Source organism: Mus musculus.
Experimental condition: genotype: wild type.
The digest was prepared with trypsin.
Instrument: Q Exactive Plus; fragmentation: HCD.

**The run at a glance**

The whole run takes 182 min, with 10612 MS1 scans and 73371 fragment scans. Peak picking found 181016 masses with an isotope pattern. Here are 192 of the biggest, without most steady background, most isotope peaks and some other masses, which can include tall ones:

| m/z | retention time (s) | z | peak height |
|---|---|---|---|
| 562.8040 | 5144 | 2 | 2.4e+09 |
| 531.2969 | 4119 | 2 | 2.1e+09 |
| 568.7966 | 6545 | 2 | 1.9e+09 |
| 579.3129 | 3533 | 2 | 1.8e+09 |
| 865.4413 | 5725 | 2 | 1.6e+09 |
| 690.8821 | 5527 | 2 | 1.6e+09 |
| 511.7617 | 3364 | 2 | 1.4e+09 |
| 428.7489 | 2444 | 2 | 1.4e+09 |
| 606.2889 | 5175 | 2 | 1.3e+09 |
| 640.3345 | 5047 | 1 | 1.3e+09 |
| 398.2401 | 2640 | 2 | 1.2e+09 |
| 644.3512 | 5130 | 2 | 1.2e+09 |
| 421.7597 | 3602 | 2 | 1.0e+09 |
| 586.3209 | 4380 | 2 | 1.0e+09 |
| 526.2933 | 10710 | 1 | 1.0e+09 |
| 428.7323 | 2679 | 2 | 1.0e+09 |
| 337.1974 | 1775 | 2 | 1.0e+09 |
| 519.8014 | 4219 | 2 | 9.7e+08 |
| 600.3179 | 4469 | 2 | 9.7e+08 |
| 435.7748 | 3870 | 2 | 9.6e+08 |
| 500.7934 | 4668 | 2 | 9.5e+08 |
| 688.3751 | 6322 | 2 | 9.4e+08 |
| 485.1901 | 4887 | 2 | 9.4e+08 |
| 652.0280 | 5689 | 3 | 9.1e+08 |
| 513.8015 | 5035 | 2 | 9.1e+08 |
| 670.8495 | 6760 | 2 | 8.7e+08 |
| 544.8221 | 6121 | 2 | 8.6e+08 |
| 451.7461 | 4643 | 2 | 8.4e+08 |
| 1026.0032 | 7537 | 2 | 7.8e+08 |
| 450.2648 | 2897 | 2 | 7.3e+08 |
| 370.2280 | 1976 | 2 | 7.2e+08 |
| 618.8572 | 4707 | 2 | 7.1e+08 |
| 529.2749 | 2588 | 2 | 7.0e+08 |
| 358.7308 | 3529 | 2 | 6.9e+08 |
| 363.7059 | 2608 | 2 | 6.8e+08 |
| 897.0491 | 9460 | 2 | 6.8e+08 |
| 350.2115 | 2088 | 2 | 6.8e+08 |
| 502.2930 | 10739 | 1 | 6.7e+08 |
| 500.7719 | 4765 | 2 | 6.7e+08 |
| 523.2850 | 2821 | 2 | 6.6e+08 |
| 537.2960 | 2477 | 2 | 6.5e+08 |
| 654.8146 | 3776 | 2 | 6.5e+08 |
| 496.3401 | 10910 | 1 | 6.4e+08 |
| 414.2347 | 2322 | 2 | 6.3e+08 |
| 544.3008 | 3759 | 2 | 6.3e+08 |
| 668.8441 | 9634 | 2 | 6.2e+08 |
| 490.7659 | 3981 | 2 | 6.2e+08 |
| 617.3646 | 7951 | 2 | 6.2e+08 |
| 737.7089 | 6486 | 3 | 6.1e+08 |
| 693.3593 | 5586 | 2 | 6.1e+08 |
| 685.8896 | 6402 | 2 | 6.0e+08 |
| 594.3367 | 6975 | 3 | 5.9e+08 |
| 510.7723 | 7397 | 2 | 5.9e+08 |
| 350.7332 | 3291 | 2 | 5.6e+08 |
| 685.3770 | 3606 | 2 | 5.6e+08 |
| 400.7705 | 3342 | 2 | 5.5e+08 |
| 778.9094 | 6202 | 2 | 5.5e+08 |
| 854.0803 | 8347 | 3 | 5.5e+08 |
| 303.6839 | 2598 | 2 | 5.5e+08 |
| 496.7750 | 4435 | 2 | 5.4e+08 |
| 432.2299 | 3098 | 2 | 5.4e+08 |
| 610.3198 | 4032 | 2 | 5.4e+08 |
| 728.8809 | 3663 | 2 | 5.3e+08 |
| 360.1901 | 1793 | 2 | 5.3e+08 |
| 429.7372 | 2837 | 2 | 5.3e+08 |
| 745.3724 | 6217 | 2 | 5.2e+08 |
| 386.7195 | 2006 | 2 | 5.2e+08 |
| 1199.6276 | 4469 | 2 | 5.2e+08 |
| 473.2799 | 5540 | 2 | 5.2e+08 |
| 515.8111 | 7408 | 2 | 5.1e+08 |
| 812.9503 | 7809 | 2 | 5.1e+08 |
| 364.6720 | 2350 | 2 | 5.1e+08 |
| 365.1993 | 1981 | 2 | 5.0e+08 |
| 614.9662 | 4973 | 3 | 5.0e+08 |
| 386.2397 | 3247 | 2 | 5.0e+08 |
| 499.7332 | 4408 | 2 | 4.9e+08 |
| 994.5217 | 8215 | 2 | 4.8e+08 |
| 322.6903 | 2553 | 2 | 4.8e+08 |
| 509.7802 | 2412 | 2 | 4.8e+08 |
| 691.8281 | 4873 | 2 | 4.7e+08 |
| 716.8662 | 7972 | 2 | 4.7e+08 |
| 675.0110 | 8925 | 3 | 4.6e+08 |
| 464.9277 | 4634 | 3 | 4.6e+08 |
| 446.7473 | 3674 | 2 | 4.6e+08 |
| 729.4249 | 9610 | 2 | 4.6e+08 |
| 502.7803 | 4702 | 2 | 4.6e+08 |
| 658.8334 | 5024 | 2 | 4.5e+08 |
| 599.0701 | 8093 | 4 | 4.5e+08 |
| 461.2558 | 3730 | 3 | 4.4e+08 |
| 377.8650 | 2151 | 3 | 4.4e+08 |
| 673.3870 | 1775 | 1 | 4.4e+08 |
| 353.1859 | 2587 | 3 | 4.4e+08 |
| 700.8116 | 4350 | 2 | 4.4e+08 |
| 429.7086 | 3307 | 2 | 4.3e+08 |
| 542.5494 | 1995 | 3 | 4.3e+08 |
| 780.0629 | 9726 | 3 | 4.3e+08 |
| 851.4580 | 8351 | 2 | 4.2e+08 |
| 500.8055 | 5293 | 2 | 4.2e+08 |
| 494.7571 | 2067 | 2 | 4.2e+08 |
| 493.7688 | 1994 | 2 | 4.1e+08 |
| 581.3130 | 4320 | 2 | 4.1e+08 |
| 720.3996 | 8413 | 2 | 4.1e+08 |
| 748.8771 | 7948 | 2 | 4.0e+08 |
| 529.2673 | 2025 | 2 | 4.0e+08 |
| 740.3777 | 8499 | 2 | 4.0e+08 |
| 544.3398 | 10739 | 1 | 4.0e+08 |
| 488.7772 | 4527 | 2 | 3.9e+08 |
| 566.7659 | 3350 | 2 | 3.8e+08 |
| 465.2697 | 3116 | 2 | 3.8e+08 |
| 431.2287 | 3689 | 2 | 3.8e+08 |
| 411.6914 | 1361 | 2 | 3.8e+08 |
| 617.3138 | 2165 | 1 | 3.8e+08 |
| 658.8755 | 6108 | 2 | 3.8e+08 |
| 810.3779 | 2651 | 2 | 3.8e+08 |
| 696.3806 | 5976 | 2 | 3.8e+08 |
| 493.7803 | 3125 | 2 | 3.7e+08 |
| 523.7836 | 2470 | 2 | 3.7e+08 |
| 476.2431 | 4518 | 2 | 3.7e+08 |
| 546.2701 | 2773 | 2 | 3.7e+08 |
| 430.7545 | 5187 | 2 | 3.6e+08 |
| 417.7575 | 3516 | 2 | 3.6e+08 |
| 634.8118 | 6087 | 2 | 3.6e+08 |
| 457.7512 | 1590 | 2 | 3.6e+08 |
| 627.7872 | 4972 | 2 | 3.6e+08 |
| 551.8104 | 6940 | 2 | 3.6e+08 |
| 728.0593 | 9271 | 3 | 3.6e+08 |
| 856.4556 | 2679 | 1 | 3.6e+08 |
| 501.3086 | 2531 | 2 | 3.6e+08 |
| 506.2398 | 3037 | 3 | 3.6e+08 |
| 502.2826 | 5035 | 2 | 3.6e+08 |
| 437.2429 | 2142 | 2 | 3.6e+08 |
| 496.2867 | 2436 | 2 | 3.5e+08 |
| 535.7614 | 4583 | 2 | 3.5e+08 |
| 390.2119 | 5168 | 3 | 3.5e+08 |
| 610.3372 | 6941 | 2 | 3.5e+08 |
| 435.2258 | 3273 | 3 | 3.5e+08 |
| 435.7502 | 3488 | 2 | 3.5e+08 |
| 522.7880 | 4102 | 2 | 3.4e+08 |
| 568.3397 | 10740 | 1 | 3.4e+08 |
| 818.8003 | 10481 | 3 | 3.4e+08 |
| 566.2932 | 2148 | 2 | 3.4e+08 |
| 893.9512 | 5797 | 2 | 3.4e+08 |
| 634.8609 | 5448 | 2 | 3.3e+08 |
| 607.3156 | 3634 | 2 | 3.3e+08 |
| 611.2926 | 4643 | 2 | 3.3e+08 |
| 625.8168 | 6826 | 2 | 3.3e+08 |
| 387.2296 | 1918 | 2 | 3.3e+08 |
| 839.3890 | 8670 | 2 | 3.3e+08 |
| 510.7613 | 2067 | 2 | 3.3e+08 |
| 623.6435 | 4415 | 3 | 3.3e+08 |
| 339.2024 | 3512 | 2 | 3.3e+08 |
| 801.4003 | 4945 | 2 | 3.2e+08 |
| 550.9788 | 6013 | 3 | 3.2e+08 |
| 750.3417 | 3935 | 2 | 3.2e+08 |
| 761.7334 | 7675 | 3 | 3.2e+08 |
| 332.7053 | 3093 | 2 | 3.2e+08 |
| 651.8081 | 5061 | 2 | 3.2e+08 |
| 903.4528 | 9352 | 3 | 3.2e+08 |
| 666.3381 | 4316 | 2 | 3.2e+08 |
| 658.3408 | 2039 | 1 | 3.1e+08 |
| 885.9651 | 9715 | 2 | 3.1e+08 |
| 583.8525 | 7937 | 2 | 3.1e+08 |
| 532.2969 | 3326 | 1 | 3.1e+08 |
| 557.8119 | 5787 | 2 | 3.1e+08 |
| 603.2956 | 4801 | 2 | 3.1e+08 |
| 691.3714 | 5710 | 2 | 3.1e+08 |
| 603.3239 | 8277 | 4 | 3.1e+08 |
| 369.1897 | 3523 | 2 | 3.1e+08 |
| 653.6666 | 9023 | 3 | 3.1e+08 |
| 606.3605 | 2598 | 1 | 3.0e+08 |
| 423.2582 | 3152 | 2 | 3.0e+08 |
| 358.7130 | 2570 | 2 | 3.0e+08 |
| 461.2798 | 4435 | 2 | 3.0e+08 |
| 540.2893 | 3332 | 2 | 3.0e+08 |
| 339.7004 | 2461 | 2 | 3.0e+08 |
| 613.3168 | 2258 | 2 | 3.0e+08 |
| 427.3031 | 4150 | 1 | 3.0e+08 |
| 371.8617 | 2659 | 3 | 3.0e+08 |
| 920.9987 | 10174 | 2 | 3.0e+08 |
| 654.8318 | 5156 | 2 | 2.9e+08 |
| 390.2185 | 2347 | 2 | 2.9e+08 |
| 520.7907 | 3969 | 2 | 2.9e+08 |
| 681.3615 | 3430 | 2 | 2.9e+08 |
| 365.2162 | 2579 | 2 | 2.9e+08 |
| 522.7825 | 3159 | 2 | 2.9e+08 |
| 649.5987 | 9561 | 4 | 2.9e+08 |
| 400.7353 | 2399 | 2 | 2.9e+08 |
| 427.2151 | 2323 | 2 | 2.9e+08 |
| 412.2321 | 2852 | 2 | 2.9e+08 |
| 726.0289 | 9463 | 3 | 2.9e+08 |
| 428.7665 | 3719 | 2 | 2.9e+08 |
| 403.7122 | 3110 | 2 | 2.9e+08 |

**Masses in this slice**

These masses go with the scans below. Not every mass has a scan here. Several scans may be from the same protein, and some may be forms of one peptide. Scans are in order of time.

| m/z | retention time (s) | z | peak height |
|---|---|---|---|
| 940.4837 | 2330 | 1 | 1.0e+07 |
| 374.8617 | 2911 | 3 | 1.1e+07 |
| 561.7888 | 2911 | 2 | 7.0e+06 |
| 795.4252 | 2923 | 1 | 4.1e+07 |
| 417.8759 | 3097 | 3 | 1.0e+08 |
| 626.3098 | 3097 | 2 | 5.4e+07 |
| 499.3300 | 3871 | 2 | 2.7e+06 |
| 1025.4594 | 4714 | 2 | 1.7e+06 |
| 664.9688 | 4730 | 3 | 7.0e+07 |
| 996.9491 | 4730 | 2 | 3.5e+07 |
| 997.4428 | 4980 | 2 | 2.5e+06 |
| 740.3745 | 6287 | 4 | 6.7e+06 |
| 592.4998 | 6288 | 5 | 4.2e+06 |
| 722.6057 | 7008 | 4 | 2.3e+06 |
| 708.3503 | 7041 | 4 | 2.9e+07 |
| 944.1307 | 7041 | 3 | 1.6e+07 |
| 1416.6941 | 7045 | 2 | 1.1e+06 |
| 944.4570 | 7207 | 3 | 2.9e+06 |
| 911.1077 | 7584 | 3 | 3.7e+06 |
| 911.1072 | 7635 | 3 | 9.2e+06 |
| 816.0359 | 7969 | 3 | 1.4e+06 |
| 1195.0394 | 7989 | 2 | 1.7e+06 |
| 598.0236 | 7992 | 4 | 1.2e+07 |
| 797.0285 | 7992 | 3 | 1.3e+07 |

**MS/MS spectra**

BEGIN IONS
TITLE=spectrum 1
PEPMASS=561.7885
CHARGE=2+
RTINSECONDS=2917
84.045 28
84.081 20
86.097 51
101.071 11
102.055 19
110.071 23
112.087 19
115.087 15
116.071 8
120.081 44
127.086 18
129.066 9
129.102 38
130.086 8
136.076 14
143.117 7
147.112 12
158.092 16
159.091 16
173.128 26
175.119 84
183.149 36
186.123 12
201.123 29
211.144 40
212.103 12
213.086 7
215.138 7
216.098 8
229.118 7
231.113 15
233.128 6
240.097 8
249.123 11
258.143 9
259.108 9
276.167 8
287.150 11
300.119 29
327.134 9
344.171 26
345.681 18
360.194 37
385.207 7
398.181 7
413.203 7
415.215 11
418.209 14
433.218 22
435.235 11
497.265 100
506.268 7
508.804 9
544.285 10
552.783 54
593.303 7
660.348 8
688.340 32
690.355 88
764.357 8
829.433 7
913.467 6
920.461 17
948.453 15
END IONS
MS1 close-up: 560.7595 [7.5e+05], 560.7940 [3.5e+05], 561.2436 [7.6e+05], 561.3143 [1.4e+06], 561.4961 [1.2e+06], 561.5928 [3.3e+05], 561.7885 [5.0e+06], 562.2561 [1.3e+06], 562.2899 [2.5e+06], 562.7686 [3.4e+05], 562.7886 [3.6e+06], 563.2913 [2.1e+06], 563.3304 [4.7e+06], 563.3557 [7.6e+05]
Peak assignments: {"y1": 175.119, "y3": 435.235, "y4": 506.268, "y5": 593.303, "y6": 690.355, "y6^2": 345.681, "y8^2": 497.265, "b3": 433.218, "b6": 688.340, "b8": 948.453, "y1-NH3": 158.092, "y3-NH3": 418.209, "y7-NH3": 829.433, "b2-H2O": 259.108, "a1": 102.055, "a2": 249.123, "a6": 660.348, "a8": 920.461, "prec-H2O^2": 552.783, "Imm-E-H2O": 84.045, "Imm-R-NH3": 112.087, "Imm-F": 120.081, "Imm-Y": 136.076}
First choice: EFRPSAPYR [very high]

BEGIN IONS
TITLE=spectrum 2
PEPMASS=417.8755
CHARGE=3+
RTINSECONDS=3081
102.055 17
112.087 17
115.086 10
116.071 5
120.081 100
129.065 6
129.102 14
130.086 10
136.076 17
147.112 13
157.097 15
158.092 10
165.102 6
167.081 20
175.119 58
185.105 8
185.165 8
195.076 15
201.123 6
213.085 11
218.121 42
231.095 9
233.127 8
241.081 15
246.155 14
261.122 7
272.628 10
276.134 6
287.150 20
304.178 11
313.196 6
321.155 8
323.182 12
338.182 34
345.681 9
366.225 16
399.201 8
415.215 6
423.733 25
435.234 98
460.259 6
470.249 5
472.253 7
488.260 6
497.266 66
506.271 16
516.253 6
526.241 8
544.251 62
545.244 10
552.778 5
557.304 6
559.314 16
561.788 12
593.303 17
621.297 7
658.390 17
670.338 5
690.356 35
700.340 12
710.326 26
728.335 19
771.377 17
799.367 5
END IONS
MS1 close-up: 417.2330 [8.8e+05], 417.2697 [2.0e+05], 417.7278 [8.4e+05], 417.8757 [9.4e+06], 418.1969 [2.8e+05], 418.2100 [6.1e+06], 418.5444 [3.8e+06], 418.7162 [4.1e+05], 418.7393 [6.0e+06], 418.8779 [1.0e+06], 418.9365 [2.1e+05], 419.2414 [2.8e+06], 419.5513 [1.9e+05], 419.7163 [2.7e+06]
Against scan 1, this peptide measures about 129.04 Da heavier. The peaks in common include that scan's y1, y3, y4, y5, y6, y6^2 and y8^2.
Peak assignments: {"y1": 175.119, "y2": 338.182, "y3": 435.234, "y3^2": 218.121, "y4": 506.271, "y5": 593.303, "y6": 690.356, "y6^2": 345.681, "y7^2": 423.733, "y8^2": 497.266, "y9^2": 561.788, "y1-NH3": 158.092, "y2-NH3": 321.155, "y7-NH3^2": 415.215, "y8-H2O^2": 488.260, "y9-H2O^2": 552.778, "b2-H2O": 241.081, "b4-H2O": 544.251, "b4-H2O^2": 272.628, "b6-H2O": 728.335, "b7-H2O": 799.367, "a1": 102.055, "a2": 231.095, "int. PY-CO": 233.127, "int. PY": 261.122, "int. FR": 304.178, "Imm-R-NH3": 112.087, "Imm-F": 120.081, "Imm-Y": 136.076}
First choice: EEFRPSAPYR [very high]

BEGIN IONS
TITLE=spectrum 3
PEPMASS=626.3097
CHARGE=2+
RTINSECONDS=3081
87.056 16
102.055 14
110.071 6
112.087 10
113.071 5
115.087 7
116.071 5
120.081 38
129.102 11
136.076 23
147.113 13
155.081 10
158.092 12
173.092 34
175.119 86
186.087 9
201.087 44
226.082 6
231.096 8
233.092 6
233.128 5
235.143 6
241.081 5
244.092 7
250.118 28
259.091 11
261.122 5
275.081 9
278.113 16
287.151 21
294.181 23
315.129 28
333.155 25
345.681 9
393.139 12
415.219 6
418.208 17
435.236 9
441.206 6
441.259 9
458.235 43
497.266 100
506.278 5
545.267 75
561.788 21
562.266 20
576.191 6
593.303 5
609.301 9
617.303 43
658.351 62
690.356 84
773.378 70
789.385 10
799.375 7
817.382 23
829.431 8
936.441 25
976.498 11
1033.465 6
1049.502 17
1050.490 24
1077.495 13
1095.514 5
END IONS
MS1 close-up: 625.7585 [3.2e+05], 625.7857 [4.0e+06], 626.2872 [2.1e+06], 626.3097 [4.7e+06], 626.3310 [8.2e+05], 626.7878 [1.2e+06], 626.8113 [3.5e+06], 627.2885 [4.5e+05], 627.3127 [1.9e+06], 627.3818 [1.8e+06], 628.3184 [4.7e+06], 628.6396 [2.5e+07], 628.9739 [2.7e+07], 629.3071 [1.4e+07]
The same neutral mass as scan 2, at another charge and at about the same time. Recurring here: scan 2's y1, y3, y5, y6, y6^2, y8^2 and y9^2.
Peak assignments: {"y1": 175.119, "y3": 435.236, "y5": 593.303, "y6": 690.356, "y6^2": 345.681, "y8^2": 497.266, "y9^2": 561.788, "b2": 259.091, "b4": 562.266, "b7": 817.382, "b9": 1077.495, "y1-NH3": 158.092, "y3-NH3": 418.208, "y7-NH3": 829.431, "y7-NH3^2": 415.219, "y8-NH3": 976.498, "b2-H2O": 241.081, "b7-H2O": 799.375, "a1": 102.055, "a2": 231.096, "a7": 789.385, "a9": 1049.502, "prec-H2O^2": 617.303, "int. PY-CO": 233.128, "int. PY": 261.122, "Imm-R-NH3": 112.087, "Imm-F": 120.081, "Imm-Y": 136.076}
First choice: EEFRPSAPYR [very high]
Likely co-fragmented peptide: AENYDISPADR [z=2] - b2 201.087, b3 315.129, y4 458.235, y5 545.267, y6 658.351, y7 773.378, y8 936.441, y9 1050.490

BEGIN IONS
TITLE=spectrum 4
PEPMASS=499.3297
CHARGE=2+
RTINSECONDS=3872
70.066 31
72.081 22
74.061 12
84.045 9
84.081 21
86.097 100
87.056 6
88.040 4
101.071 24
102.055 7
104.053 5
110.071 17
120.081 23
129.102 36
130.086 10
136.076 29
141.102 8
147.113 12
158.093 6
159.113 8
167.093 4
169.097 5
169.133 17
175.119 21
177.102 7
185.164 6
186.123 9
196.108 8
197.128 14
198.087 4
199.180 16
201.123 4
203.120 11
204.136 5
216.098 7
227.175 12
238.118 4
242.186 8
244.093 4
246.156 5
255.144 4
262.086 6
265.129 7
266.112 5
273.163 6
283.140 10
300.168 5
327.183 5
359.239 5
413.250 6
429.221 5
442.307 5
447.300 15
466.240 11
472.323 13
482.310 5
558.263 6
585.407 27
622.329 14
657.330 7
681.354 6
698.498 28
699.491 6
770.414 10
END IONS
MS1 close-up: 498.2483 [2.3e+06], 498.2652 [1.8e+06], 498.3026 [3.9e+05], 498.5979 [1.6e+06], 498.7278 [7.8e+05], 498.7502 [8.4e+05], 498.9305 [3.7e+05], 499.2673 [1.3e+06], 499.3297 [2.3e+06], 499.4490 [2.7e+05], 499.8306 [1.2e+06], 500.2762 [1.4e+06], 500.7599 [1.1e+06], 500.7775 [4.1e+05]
Peak assignments: {"y1": 175.119, "y2": 246.156, "y3": 359.239, "y4": 472.323, "y5": 585.407, "y6": 698.498, "y7^2": 442.307, "b2": 300.168, "b3": 413.250, "y1-NH3": 158.093, "b2-NH3": 283.140, "a1": 87.056, "Imm-L/I": 86.097}
First choice: NK[Carbamidomethyl]LILIAR [low]; alternatively [Carbamidomethyl]-NKLILIAR [very low]
The doubt is over which residue is modified.

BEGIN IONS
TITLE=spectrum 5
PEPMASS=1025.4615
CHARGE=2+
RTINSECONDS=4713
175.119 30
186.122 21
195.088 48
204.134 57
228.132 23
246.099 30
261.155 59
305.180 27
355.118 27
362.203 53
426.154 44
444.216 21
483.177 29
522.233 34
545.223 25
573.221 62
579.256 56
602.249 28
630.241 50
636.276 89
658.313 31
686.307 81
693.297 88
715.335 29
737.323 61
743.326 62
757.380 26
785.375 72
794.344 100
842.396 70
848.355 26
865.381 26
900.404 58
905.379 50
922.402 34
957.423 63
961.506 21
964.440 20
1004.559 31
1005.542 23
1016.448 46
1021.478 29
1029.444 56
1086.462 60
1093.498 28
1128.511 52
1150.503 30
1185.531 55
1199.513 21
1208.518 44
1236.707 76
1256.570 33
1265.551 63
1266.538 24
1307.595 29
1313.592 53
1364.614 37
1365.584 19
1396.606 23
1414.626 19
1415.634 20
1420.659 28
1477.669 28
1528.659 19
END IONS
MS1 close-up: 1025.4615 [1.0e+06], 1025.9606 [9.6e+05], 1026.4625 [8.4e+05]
Peak assignments: none
First choice: unknown

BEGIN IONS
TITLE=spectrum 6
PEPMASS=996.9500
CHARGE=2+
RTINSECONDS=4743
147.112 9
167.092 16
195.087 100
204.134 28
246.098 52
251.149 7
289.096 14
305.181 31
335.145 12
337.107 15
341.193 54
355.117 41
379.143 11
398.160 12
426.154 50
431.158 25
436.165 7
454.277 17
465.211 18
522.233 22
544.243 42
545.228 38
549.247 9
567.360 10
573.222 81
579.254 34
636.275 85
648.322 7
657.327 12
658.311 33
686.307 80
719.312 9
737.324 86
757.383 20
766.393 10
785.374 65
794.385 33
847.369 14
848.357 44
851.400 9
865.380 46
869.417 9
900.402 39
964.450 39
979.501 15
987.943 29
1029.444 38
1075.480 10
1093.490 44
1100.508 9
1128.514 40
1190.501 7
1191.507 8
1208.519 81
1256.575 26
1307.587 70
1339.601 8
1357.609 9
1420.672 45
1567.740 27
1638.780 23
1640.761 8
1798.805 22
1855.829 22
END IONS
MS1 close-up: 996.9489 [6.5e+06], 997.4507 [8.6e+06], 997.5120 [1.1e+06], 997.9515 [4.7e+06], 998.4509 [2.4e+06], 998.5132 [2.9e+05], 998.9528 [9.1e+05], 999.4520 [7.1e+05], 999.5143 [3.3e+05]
Peak assignments: {"y1": 147.112, "y2": 204.134, "y3": 305.181, "y4": 465.211, "y5": 522.233, "y6": 579.254, "y7": 636.275, "y8": 737.324, "y9": 865.380, "y10": 964.450, "y11": 1093.490, "y12": 1208.519, "y13": 1307.587, "y14": 1420.672, "y15": 1567.740, "y16": 1638.780, "y17": 1798.805, "y18": 1855.829, "b2": 195.087, "b3": 355.117, "b4": 426.154, "b5": 573.222, "b6": 686.307, "b7": 785.374, "b8": 900.402, "b9": 1029.444, "b10": 1128.514, "b11": 1256.575, "b12": 1357.609, "y8-H2O": 719.312, "y9-H2O": 847.369, "y9-NH3": 848.357, "y11-H2O": 1075.480, "y12-H2O": 1190.501, "b3-H2O": 337.107, "b12-H2O": 1339.601, "a2": 167.092, "a4": 398.160, "a5": 545.228, "a6": 658.311, "a7": 757.383, "prec-H2O^2": 987.943, "int. GC[Carbamidomethyl]A": 289.096, "int. C[Carbamidomethyl]AF": 379.143, "int. GC[Carbamidomethyl]AF": 436.165, "y12-H2O isotope": 1191.507}
First choice: HGC[Carbamidomethyl]AFLVDEVQTGGGC[Carbamidomethyl]TGK [very high]

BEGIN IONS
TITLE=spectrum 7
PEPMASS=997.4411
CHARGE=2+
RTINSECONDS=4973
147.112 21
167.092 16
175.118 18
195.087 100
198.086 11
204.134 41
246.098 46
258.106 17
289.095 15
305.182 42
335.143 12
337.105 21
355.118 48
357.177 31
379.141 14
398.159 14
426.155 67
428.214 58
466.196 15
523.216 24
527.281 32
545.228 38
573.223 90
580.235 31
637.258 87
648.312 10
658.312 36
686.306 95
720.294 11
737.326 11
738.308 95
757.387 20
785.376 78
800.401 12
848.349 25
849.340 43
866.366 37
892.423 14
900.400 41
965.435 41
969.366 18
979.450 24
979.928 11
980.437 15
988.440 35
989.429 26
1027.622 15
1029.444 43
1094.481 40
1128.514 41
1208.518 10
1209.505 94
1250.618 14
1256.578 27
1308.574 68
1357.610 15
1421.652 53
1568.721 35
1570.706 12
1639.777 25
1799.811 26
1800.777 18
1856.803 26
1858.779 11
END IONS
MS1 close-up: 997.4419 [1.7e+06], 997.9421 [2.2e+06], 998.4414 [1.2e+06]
Peak assignments: none
First choice: none found

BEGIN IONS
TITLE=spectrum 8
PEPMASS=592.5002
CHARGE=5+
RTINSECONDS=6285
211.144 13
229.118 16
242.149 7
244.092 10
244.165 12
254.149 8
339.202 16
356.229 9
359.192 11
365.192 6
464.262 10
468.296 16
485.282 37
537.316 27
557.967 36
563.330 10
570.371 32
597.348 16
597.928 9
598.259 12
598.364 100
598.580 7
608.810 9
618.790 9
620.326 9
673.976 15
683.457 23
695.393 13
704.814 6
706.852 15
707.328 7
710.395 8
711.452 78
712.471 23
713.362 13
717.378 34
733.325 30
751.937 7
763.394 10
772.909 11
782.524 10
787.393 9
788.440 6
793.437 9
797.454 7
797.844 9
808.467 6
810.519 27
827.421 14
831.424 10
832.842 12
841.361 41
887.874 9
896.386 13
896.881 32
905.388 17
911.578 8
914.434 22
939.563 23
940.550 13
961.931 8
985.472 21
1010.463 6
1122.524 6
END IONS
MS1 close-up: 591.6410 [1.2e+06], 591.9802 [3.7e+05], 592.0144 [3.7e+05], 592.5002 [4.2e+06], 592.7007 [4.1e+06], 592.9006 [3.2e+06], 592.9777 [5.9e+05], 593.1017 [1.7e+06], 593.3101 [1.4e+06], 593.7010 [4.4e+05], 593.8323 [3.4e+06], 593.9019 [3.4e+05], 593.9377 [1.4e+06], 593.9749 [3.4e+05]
Peak assignments: {"y4": 597.348, "y7": 914.434, "y8": 985.472, "y9": 1122.524, "y10^2": 618.790, "y12^2": 704.814, "y13^2": 733.325, "y14^2": 797.844, "y15^2": 841.361, "y16^2": 905.388, "y17^2": 961.931, "y18^2": 1010.463, "y18^3": 673.976, "b5": 485.282, "b6": 598.364, "b7": 711.452, "b7^2": 356.229, "b8": 810.519, "b9": 939.563, "y15-NH3^2": 832.842, "y16-H2O^2": 896.386, "y16-NH3^2": 896.881, "a6": 570.371, "a7": 683.457, "a8": 782.524, "int. PI": 211.144, "int. VE": 229.118, "int. IQ": 242.149, "int. EGG": 244.092, "int. PIQ": 339.202}
First choice: RTVAGIIVEPIQSEGGDNHASDDFFRK [very high]

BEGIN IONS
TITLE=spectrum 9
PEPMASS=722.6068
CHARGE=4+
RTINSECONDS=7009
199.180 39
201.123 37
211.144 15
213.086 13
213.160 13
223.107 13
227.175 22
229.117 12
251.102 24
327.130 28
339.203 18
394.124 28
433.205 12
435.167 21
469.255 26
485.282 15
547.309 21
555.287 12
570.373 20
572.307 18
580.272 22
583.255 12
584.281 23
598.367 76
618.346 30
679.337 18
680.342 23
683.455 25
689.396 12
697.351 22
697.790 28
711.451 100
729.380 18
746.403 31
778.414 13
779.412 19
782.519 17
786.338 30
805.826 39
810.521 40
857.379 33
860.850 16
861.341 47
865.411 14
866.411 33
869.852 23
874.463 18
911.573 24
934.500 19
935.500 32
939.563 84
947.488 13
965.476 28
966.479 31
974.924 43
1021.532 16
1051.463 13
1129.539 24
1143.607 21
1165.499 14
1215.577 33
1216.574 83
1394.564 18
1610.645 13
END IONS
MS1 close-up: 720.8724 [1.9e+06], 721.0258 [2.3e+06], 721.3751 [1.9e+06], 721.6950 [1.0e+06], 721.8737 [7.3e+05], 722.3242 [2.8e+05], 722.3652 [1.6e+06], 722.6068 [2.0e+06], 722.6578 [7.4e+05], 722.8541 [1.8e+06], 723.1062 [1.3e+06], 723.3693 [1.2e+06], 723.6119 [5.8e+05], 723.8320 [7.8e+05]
Relative to scan 8, this peptide measures about 71.07 Da lighter. The peaks in common include that scan's b5, b6, b7, b8 and b9. Shifted by that mass, divided by the ion's charge: that scan's y9 to 1051.463 (y8 here), y10^2 to 583.255 (y9^2 here), y13^2 to 697.790 (y12^2 here), y15^2 to 805.826 (y14^2 here), y16^2 to 869.852 (y15^2 here).
Peak assignments: {"y3": 469.255, "y4": 584.281, "y6": 786.338, "y7": 857.379, "y8": 1051.463, "y9": 1165.499, "y9^2": 583.255, "y12": 1394.564, "y12^2": 697.790, "y14": 1610.645, "y14^2": 805.826, "y15^2": 869.852, "y17^2": 974.924, "b5": 485.282, "b6": 598.367, "b7": 711.451, "b8": 810.521, "b9": 939.563, "y15-H2O^2": 860.850, "y15-NH3^2": 861.341, "a6": 570.373, "a7": 683.455, "a8": 782.519, "a9": 911.573, "int. II-CO": 199.180, "int. TV": 201.123, "int. PI": 211.144, "int. IV": 213.160, "int. II": 227.175, "int. VE": 229.117, "int. PIQ": 339.203}
First choice: RTVAGIIVEPIQSEGGDNH[Carbamidomethyl]ASDDFFR [moderate]

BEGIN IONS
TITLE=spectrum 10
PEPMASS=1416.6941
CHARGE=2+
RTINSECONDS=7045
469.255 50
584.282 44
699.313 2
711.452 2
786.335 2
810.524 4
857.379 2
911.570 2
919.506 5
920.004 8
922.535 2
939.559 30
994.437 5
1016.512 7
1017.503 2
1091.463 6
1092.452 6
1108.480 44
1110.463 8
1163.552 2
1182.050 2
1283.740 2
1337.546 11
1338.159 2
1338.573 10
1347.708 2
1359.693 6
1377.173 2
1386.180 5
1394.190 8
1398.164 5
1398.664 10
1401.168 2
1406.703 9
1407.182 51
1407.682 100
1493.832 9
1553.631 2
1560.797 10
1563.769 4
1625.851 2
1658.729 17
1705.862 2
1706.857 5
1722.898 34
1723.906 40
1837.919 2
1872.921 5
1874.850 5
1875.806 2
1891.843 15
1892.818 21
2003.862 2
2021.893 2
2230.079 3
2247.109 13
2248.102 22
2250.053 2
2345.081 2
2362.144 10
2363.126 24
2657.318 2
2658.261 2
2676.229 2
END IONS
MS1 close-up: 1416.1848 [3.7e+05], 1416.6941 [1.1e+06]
Peak assignments: {"y3": 469.255, "y4": 584.282, "y5": 699.313, "y6": 786.335, "y7": 857.379, "y8": 994.437, "y9": 1108.480, "y12": 1337.546, "y14": 1553.631, "y17": 1891.843, "b7": 711.452, "b8": 810.524, "b9": 939.559, "b14": 1493.832, "b17": 1722.898, "b22": 2247.109, "b23": 2362.144, "y9-NH3": 1091.463, "y18-NH3": 2003.862, "b9-NH3": 922.535, "b17-NH3": 1705.862, "b22-NH3": 2230.079, "b23-NH3": 2345.081, "a9": 911.570, "prec-H2O^2": 1406.703, "prec-NH3^2": 1407.182, "prec-NH3^2 isotope": 1407.682, "b17-NH3 isotope": 1706.857, "b17 isotope": 1723.906, "b22 isotope": 2248.102}
First choice: RTVAGIIVEPIQSEGGDNHASDDFFR via the M+2 peak [high]

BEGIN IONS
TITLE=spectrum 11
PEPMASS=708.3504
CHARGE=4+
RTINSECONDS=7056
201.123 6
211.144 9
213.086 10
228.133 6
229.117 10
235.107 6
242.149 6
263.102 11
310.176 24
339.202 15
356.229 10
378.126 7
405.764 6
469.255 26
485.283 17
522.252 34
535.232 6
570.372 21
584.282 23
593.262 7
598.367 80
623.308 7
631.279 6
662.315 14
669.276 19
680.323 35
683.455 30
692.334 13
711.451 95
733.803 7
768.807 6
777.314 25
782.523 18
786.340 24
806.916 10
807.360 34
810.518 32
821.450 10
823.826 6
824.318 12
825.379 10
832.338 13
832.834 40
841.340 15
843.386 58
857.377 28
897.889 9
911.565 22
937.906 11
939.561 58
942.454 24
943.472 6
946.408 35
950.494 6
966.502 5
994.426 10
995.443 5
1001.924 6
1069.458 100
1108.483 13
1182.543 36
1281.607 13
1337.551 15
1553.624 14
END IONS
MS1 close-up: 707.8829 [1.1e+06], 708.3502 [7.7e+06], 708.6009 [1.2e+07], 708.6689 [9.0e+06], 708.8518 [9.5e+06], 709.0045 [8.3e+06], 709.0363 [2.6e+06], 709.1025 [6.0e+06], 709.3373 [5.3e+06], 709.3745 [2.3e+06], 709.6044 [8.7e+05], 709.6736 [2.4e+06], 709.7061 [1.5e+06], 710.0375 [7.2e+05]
Relative to scan 8, this peptide measures about 128.09 Da lighter. Shared peaks include scan 8's b5, b6, b7, b7^2, b8 and b9. Shifted by that mass, divided by the ion's charge: scan 8's y4 to 469.255 (y3 here), y7 to 786.340 (y6 here), y8 to 857.377 (y7 here), y13^2 to 669.276 (y12^2 here), y14^2 to 733.803 (y13^2 here).
Peak assignments: {"y3": 469.255, "y4": 584.282, "y6": 786.340, "y7": 857.377, "y9": 1108.483, "y12": 1337.551, "y12^2": 669.276, "y13^2": 733.803, "y14": 1553.624, "y14^2": 777.314, "y15^2": 841.340, "y16^2": 897.889, "y17^2": 946.408, "y17^3": 631.279, "b5": 485.283, "b6": 598.367, "b7": 711.451, "b7^2": 356.229, "b8": 810.518, "b8^2": 405.764, "b9": 939.561, "y14-NH3^2": 768.807, "y15-H2O^2": 832.338, "y15-NH3^2": 832.834, "y17-NH3^2": 937.906, "y18-H2O^2": 1001.924, "a6": 570.372, "a7": 683.455, "a8": 782.523, "a9": 911.565, "int. TV": 201.123, "int. PI": 211.144, "int. VAG": 228.133, "int. VE": 229.117, "int. DF-CO": 235.107, "int. IQ": 242.149, "int. DF": 263.102, "int. PIQ": 339.202, "int. DDF": 378.126}
First choice: RTVAGIIVEPIQSEGGDNHASDDFFR [very high]

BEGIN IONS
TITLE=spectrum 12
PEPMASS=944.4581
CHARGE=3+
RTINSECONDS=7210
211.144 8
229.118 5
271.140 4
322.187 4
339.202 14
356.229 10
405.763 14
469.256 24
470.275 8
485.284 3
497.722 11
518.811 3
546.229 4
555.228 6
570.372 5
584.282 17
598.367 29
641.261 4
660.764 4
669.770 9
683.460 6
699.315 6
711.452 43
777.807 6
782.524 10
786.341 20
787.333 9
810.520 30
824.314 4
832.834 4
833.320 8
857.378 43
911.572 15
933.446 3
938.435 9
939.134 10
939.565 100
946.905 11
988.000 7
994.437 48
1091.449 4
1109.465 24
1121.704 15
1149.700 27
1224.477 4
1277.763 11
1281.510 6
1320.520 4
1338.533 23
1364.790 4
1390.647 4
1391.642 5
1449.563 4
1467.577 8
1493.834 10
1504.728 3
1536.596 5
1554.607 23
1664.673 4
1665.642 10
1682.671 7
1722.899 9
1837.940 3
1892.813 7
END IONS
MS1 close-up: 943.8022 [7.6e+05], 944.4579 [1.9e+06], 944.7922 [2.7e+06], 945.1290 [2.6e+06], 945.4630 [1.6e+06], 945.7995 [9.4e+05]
Against scan 11, this peptide measures about 0.98 Da heavier. The peaks in common include that scan's b7^2, b8, b8^2, b9, y3, y4, y6 and y7. Shifted by that mass, divided by the ion's charge: that scan's y9 to 1109.465, y12 to 1338.533, y12^2 to 669.770, y14 to 1554.607, y14^2 to 777.807.
Peak assignments: {"y2": 322.187, "y3": 469.256, "y4": 584.282, "y5": 699.315, "y6": 786.341, "y7": 857.378, "y8": 994.437, "y8^2": 497.722, "y9": 1109.465, "y11": 1281.510, "y11^2": 641.261, "y12": 1338.533, "y12^2": 669.770, "y13": 1467.577, "y14": 1554.607, "y14^2": 777.807, "y15": 1682.671, "y17": 1892.813, "y17^2": 946.905, "b5": 485.284, "b6": 598.367, "b7": 711.452, "b7^2": 356.229, "b8": 810.520, "b8^2": 405.763, "b9": 939.565, "b10^2": 518.811, "b11": 1149.700, "b12": 1277.763, "b13": 1364.790, "b14": 1493.834, "b17": 1722.899, "b18": 1837.940, "b19^2": 988.000, "y9-H2O": 1091.449, "y9-H2O^2": 546.229, "y12-H2O": 1320.520, "y12-H2O^2": 660.764, "y13-H2O": 1449.563, "y14-H2O": 1536.596, "y15-NH3": 1665.642, "y15-H2O^2": 832.834, "y15-NH3^2": 833.320, "a6": 570.372, "a7": 683.460, "a8": 782.524, "a9": 911.572, "a11": 1121.704, "int. PI": 211.144, "int. VE": 229.118, "int. PIQ": 339.202}
First choice: RTVAGIIVEPIQSEGGDN[Deamidated]HASDDFFR [very high]

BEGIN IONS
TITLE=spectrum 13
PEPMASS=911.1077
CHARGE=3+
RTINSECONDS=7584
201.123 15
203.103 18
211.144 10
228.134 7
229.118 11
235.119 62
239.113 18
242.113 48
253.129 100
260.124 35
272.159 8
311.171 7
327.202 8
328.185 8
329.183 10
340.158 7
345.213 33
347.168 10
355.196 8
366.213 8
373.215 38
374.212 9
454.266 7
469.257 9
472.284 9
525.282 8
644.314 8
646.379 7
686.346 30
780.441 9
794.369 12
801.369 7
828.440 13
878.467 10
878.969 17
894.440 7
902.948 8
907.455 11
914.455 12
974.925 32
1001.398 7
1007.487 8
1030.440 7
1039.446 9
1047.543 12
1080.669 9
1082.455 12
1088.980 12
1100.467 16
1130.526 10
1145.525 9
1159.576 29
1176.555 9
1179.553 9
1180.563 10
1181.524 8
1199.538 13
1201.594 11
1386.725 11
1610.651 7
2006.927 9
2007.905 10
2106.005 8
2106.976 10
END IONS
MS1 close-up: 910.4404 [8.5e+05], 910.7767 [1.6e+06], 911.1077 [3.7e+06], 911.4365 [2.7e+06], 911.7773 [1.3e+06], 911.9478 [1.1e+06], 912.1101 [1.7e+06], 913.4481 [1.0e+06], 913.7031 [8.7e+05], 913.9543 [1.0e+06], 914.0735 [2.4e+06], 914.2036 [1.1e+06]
Peak assignments: {"y3": 469.257, "y14": 1610.651, "y17^2": 974.925, "y18^2": 1039.446, "y19^2": 1088.980, "y20^2": 1145.525, "b2": 201.123, "b3": 272.159, "b4": 329.183, "y18-H2O^2": 1030.440, "b4-H2O": 311.171}
First choice: TVAGIIVEPIQSEGGDNH[Carbamidomethyl]ASDDFFR [very low]

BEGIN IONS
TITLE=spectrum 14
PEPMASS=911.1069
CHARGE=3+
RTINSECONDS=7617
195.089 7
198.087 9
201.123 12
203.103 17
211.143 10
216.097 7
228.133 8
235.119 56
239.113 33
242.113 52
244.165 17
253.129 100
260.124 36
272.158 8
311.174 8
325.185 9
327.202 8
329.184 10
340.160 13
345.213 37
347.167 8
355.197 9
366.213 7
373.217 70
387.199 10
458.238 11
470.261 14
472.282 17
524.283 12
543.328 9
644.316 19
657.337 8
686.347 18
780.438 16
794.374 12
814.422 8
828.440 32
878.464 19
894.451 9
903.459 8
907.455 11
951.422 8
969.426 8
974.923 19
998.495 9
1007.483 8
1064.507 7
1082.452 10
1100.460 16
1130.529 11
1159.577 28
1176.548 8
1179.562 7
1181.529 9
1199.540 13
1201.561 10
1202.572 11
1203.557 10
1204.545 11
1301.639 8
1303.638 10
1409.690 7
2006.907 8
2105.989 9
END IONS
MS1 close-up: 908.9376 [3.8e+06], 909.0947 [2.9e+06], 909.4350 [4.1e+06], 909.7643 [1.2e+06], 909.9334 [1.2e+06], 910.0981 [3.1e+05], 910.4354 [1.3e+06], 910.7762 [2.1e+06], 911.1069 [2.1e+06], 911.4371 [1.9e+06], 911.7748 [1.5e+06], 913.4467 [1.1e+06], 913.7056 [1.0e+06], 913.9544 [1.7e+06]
Peak assignments: {"y17^2": 974.923, "b2": 201.123, "b3": 272.158, "b4": 329.184, "b4-H2O": 311.174, "a3": 244.165}
First choice: TVAGIIVEPIQSEGGDNH[Carbamidomethyl]ASDDFFR [very low]

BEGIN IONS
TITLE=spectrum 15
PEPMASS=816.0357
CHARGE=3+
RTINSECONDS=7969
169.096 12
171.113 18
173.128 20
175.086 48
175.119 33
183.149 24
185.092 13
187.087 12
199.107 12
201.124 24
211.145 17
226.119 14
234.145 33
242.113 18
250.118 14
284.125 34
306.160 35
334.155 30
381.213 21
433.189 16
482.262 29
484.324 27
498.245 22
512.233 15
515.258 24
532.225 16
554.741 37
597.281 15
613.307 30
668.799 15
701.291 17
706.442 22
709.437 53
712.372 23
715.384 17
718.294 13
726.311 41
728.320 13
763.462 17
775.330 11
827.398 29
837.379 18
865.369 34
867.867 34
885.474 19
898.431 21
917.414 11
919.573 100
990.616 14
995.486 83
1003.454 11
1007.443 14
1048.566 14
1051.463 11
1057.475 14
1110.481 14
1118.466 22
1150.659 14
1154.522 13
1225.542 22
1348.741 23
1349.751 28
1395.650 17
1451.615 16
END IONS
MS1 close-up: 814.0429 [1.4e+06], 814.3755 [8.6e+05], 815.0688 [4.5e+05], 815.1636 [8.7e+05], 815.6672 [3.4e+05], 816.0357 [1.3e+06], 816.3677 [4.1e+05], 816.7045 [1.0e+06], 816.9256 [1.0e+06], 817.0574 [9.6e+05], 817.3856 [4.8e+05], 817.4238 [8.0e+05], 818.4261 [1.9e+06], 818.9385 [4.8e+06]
Peak assignments: {"y2": 234.145, "y3": 381.213, "y4": 482.262, "y5": 613.307, "y6": 712.372, "y7": 827.398, "y8": 898.431, "y9": 995.486, "y9^2": 498.245, "y11": 1225.542, "y13": 1395.650, "b2": 334.155, "b5": 728.320, "b6": 865.369, "b6^2": 433.189, "b7": 1051.463, "b8^2": 554.741, "b10^2": 668.799, "b11": 1451.615, "b11^2": 726.311, "b14^2": 867.867, "b15^2": 917.414, "a2": 306.160, "a6": 837.379, "int. PA": 169.096, "int. GL": 171.113, "int. DPA": 284.125, "int. AH[Carbamidomethyl]EH": 532.225}
First choice: FWAH[Carbamidomethyl]EHWGLDDPADVMTFSK [low]; alternatively FWAHEH[Carbamidomethyl]WGLDDPADVMTFSK [very low]; alternatively FWAHE[Carbamidomethyl]HWGLDDPADVMTFSK [very low]
The doubt is over which residue is modified.

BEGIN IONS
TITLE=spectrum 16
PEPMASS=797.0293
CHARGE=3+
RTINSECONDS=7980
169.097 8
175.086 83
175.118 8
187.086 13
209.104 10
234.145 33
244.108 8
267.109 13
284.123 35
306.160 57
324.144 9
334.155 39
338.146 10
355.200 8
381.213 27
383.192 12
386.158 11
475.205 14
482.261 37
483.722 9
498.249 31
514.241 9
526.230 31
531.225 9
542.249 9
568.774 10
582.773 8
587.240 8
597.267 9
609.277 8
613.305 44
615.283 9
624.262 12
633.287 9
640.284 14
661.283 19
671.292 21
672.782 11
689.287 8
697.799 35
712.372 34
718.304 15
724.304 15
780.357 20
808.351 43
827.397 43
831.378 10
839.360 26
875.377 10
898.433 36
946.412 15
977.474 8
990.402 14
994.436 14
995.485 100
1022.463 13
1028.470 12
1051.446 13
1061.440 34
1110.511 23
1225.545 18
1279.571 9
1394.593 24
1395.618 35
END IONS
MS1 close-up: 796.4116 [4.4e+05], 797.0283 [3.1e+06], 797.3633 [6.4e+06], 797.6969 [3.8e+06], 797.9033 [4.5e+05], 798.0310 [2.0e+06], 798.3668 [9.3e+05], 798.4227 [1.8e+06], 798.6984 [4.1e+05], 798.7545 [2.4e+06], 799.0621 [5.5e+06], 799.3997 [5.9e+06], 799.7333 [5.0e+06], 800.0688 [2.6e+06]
Peak assignments: {"y2": 234.145, "y3": 381.213, "y4": 482.261, "y5": 613.305, "y6": 712.372, "y7": 827.397, "y8": 898.433, "y9": 995.485, "y9^2": 498.249, "y10": 1110.511, "y11": 1225.545, "y18^2": 1028.470, "b2": 334.155, "b4": 542.249, "b5": 671.292, "b6": 808.351, "b7": 994.436, "b8": 1051.446, "b8^2": 526.230, "b9^2": 582.773, "b10": 1279.571, "b10^2": 640.284, "b11": 1394.593, "b11^2": 697.799, "b14^2": 839.360, "y9-H2O": 977.474, "a2": 306.160, "a6": 780.357, "int. PA": 169.097, "int. AH": 209.104, "int. WG": 244.108, "int. HE": 267.109, "int. DPA": 284.123, "int. HW": 324.144, "int. AHE": 338.146, "int. PADV": 383.192, "int. AHEH": 475.205, "int. PADVMT": 615.283}
First choice: FWAHEHWGLDDPADVMTFSK [very high]

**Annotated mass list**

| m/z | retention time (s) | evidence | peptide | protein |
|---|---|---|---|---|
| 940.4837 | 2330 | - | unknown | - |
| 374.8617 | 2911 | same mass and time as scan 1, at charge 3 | EFRPSAPYR | Abat |
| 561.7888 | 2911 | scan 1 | EFRPSAPYR | Abat |
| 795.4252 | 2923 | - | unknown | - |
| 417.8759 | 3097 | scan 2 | EEFRPSAPYR | Abat |
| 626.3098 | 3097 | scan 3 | EEFRPSAPYR | Abat |
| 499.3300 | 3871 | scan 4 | NK[Carbamidomethyl]LILIAR (site uncertain) | Abat |
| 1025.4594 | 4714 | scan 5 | unknown | - |
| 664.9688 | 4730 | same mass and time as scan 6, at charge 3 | HGC[Carbamidomethyl]AFLVDEVQTGGGC[Carbamidomethyl]TGK | Abat |
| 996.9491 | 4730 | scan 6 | HGC[Carbamidomethyl]AFLVDEVQTGGGC[Carbamidomethyl]TGK | Abat |
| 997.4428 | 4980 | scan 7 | unknown | - |
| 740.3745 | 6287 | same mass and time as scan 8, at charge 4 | RTVAGIIVEPIQSEGGDNHASDDFFRK | Abat |
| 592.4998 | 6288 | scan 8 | RTVAGIIVEPIQSEGGDNHASDDFFRK | Abat |
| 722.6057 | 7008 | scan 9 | RTVAGIIVEPIQSEGGDNH[Carbamidomethyl]ASDDFFR (uncertain) | Abat, if the peptide is right |
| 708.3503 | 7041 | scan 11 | RTVAGIIVEPIQSEGGDNHASDDFFR | Abat |
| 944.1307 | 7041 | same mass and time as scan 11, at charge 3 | RTVAGIIVEPIQSEGGDNHASDDFFR | Abat |
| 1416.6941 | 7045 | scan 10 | RTVAGIIVEPIQSEGGDNHASDDFFR via the M+2 peak | Abat |
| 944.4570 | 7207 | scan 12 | RTVAGIIVEPIQSEGGDN[Deamidated]HASDDFFR | Abat |
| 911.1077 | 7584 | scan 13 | TVAGIIVEPIQSEGGDNH[Carbamidomethyl]ASDDFFR (only a guess) | Abat, if the peptide is right |
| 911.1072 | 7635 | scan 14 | TVAGIIVEPIQSEGGDNH[Carbamidomethyl]ASDDFFR (only a guess) | Abat, if the peptide is right |
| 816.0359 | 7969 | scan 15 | FWAH[Carbamidomethyl]EHWGLDDPADVMTFSK (uncertain) | Abat, if the peptide is right |
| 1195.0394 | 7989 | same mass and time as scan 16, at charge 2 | FWAHEHWGLDDPADVMTFSK | Abat |
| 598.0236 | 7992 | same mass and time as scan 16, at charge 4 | FWAHEHWGLDDPADVMTFSK | Abat |
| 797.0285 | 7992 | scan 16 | FWAHEHWGLDDPADVMTFSK | Abat |

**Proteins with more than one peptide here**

- Scans 1, 2, 3, 4, 6, 8, 10, 11, 12 and 16: 7 peptides of 4-aminobutyrate aminotransferase, mitochondrial (Abat, P61922). These scans cover residues 285-311, 319-357, 368-377 and 451-458 of its 500 residues. Scans 9, 13, 14 and 15 may belong here too.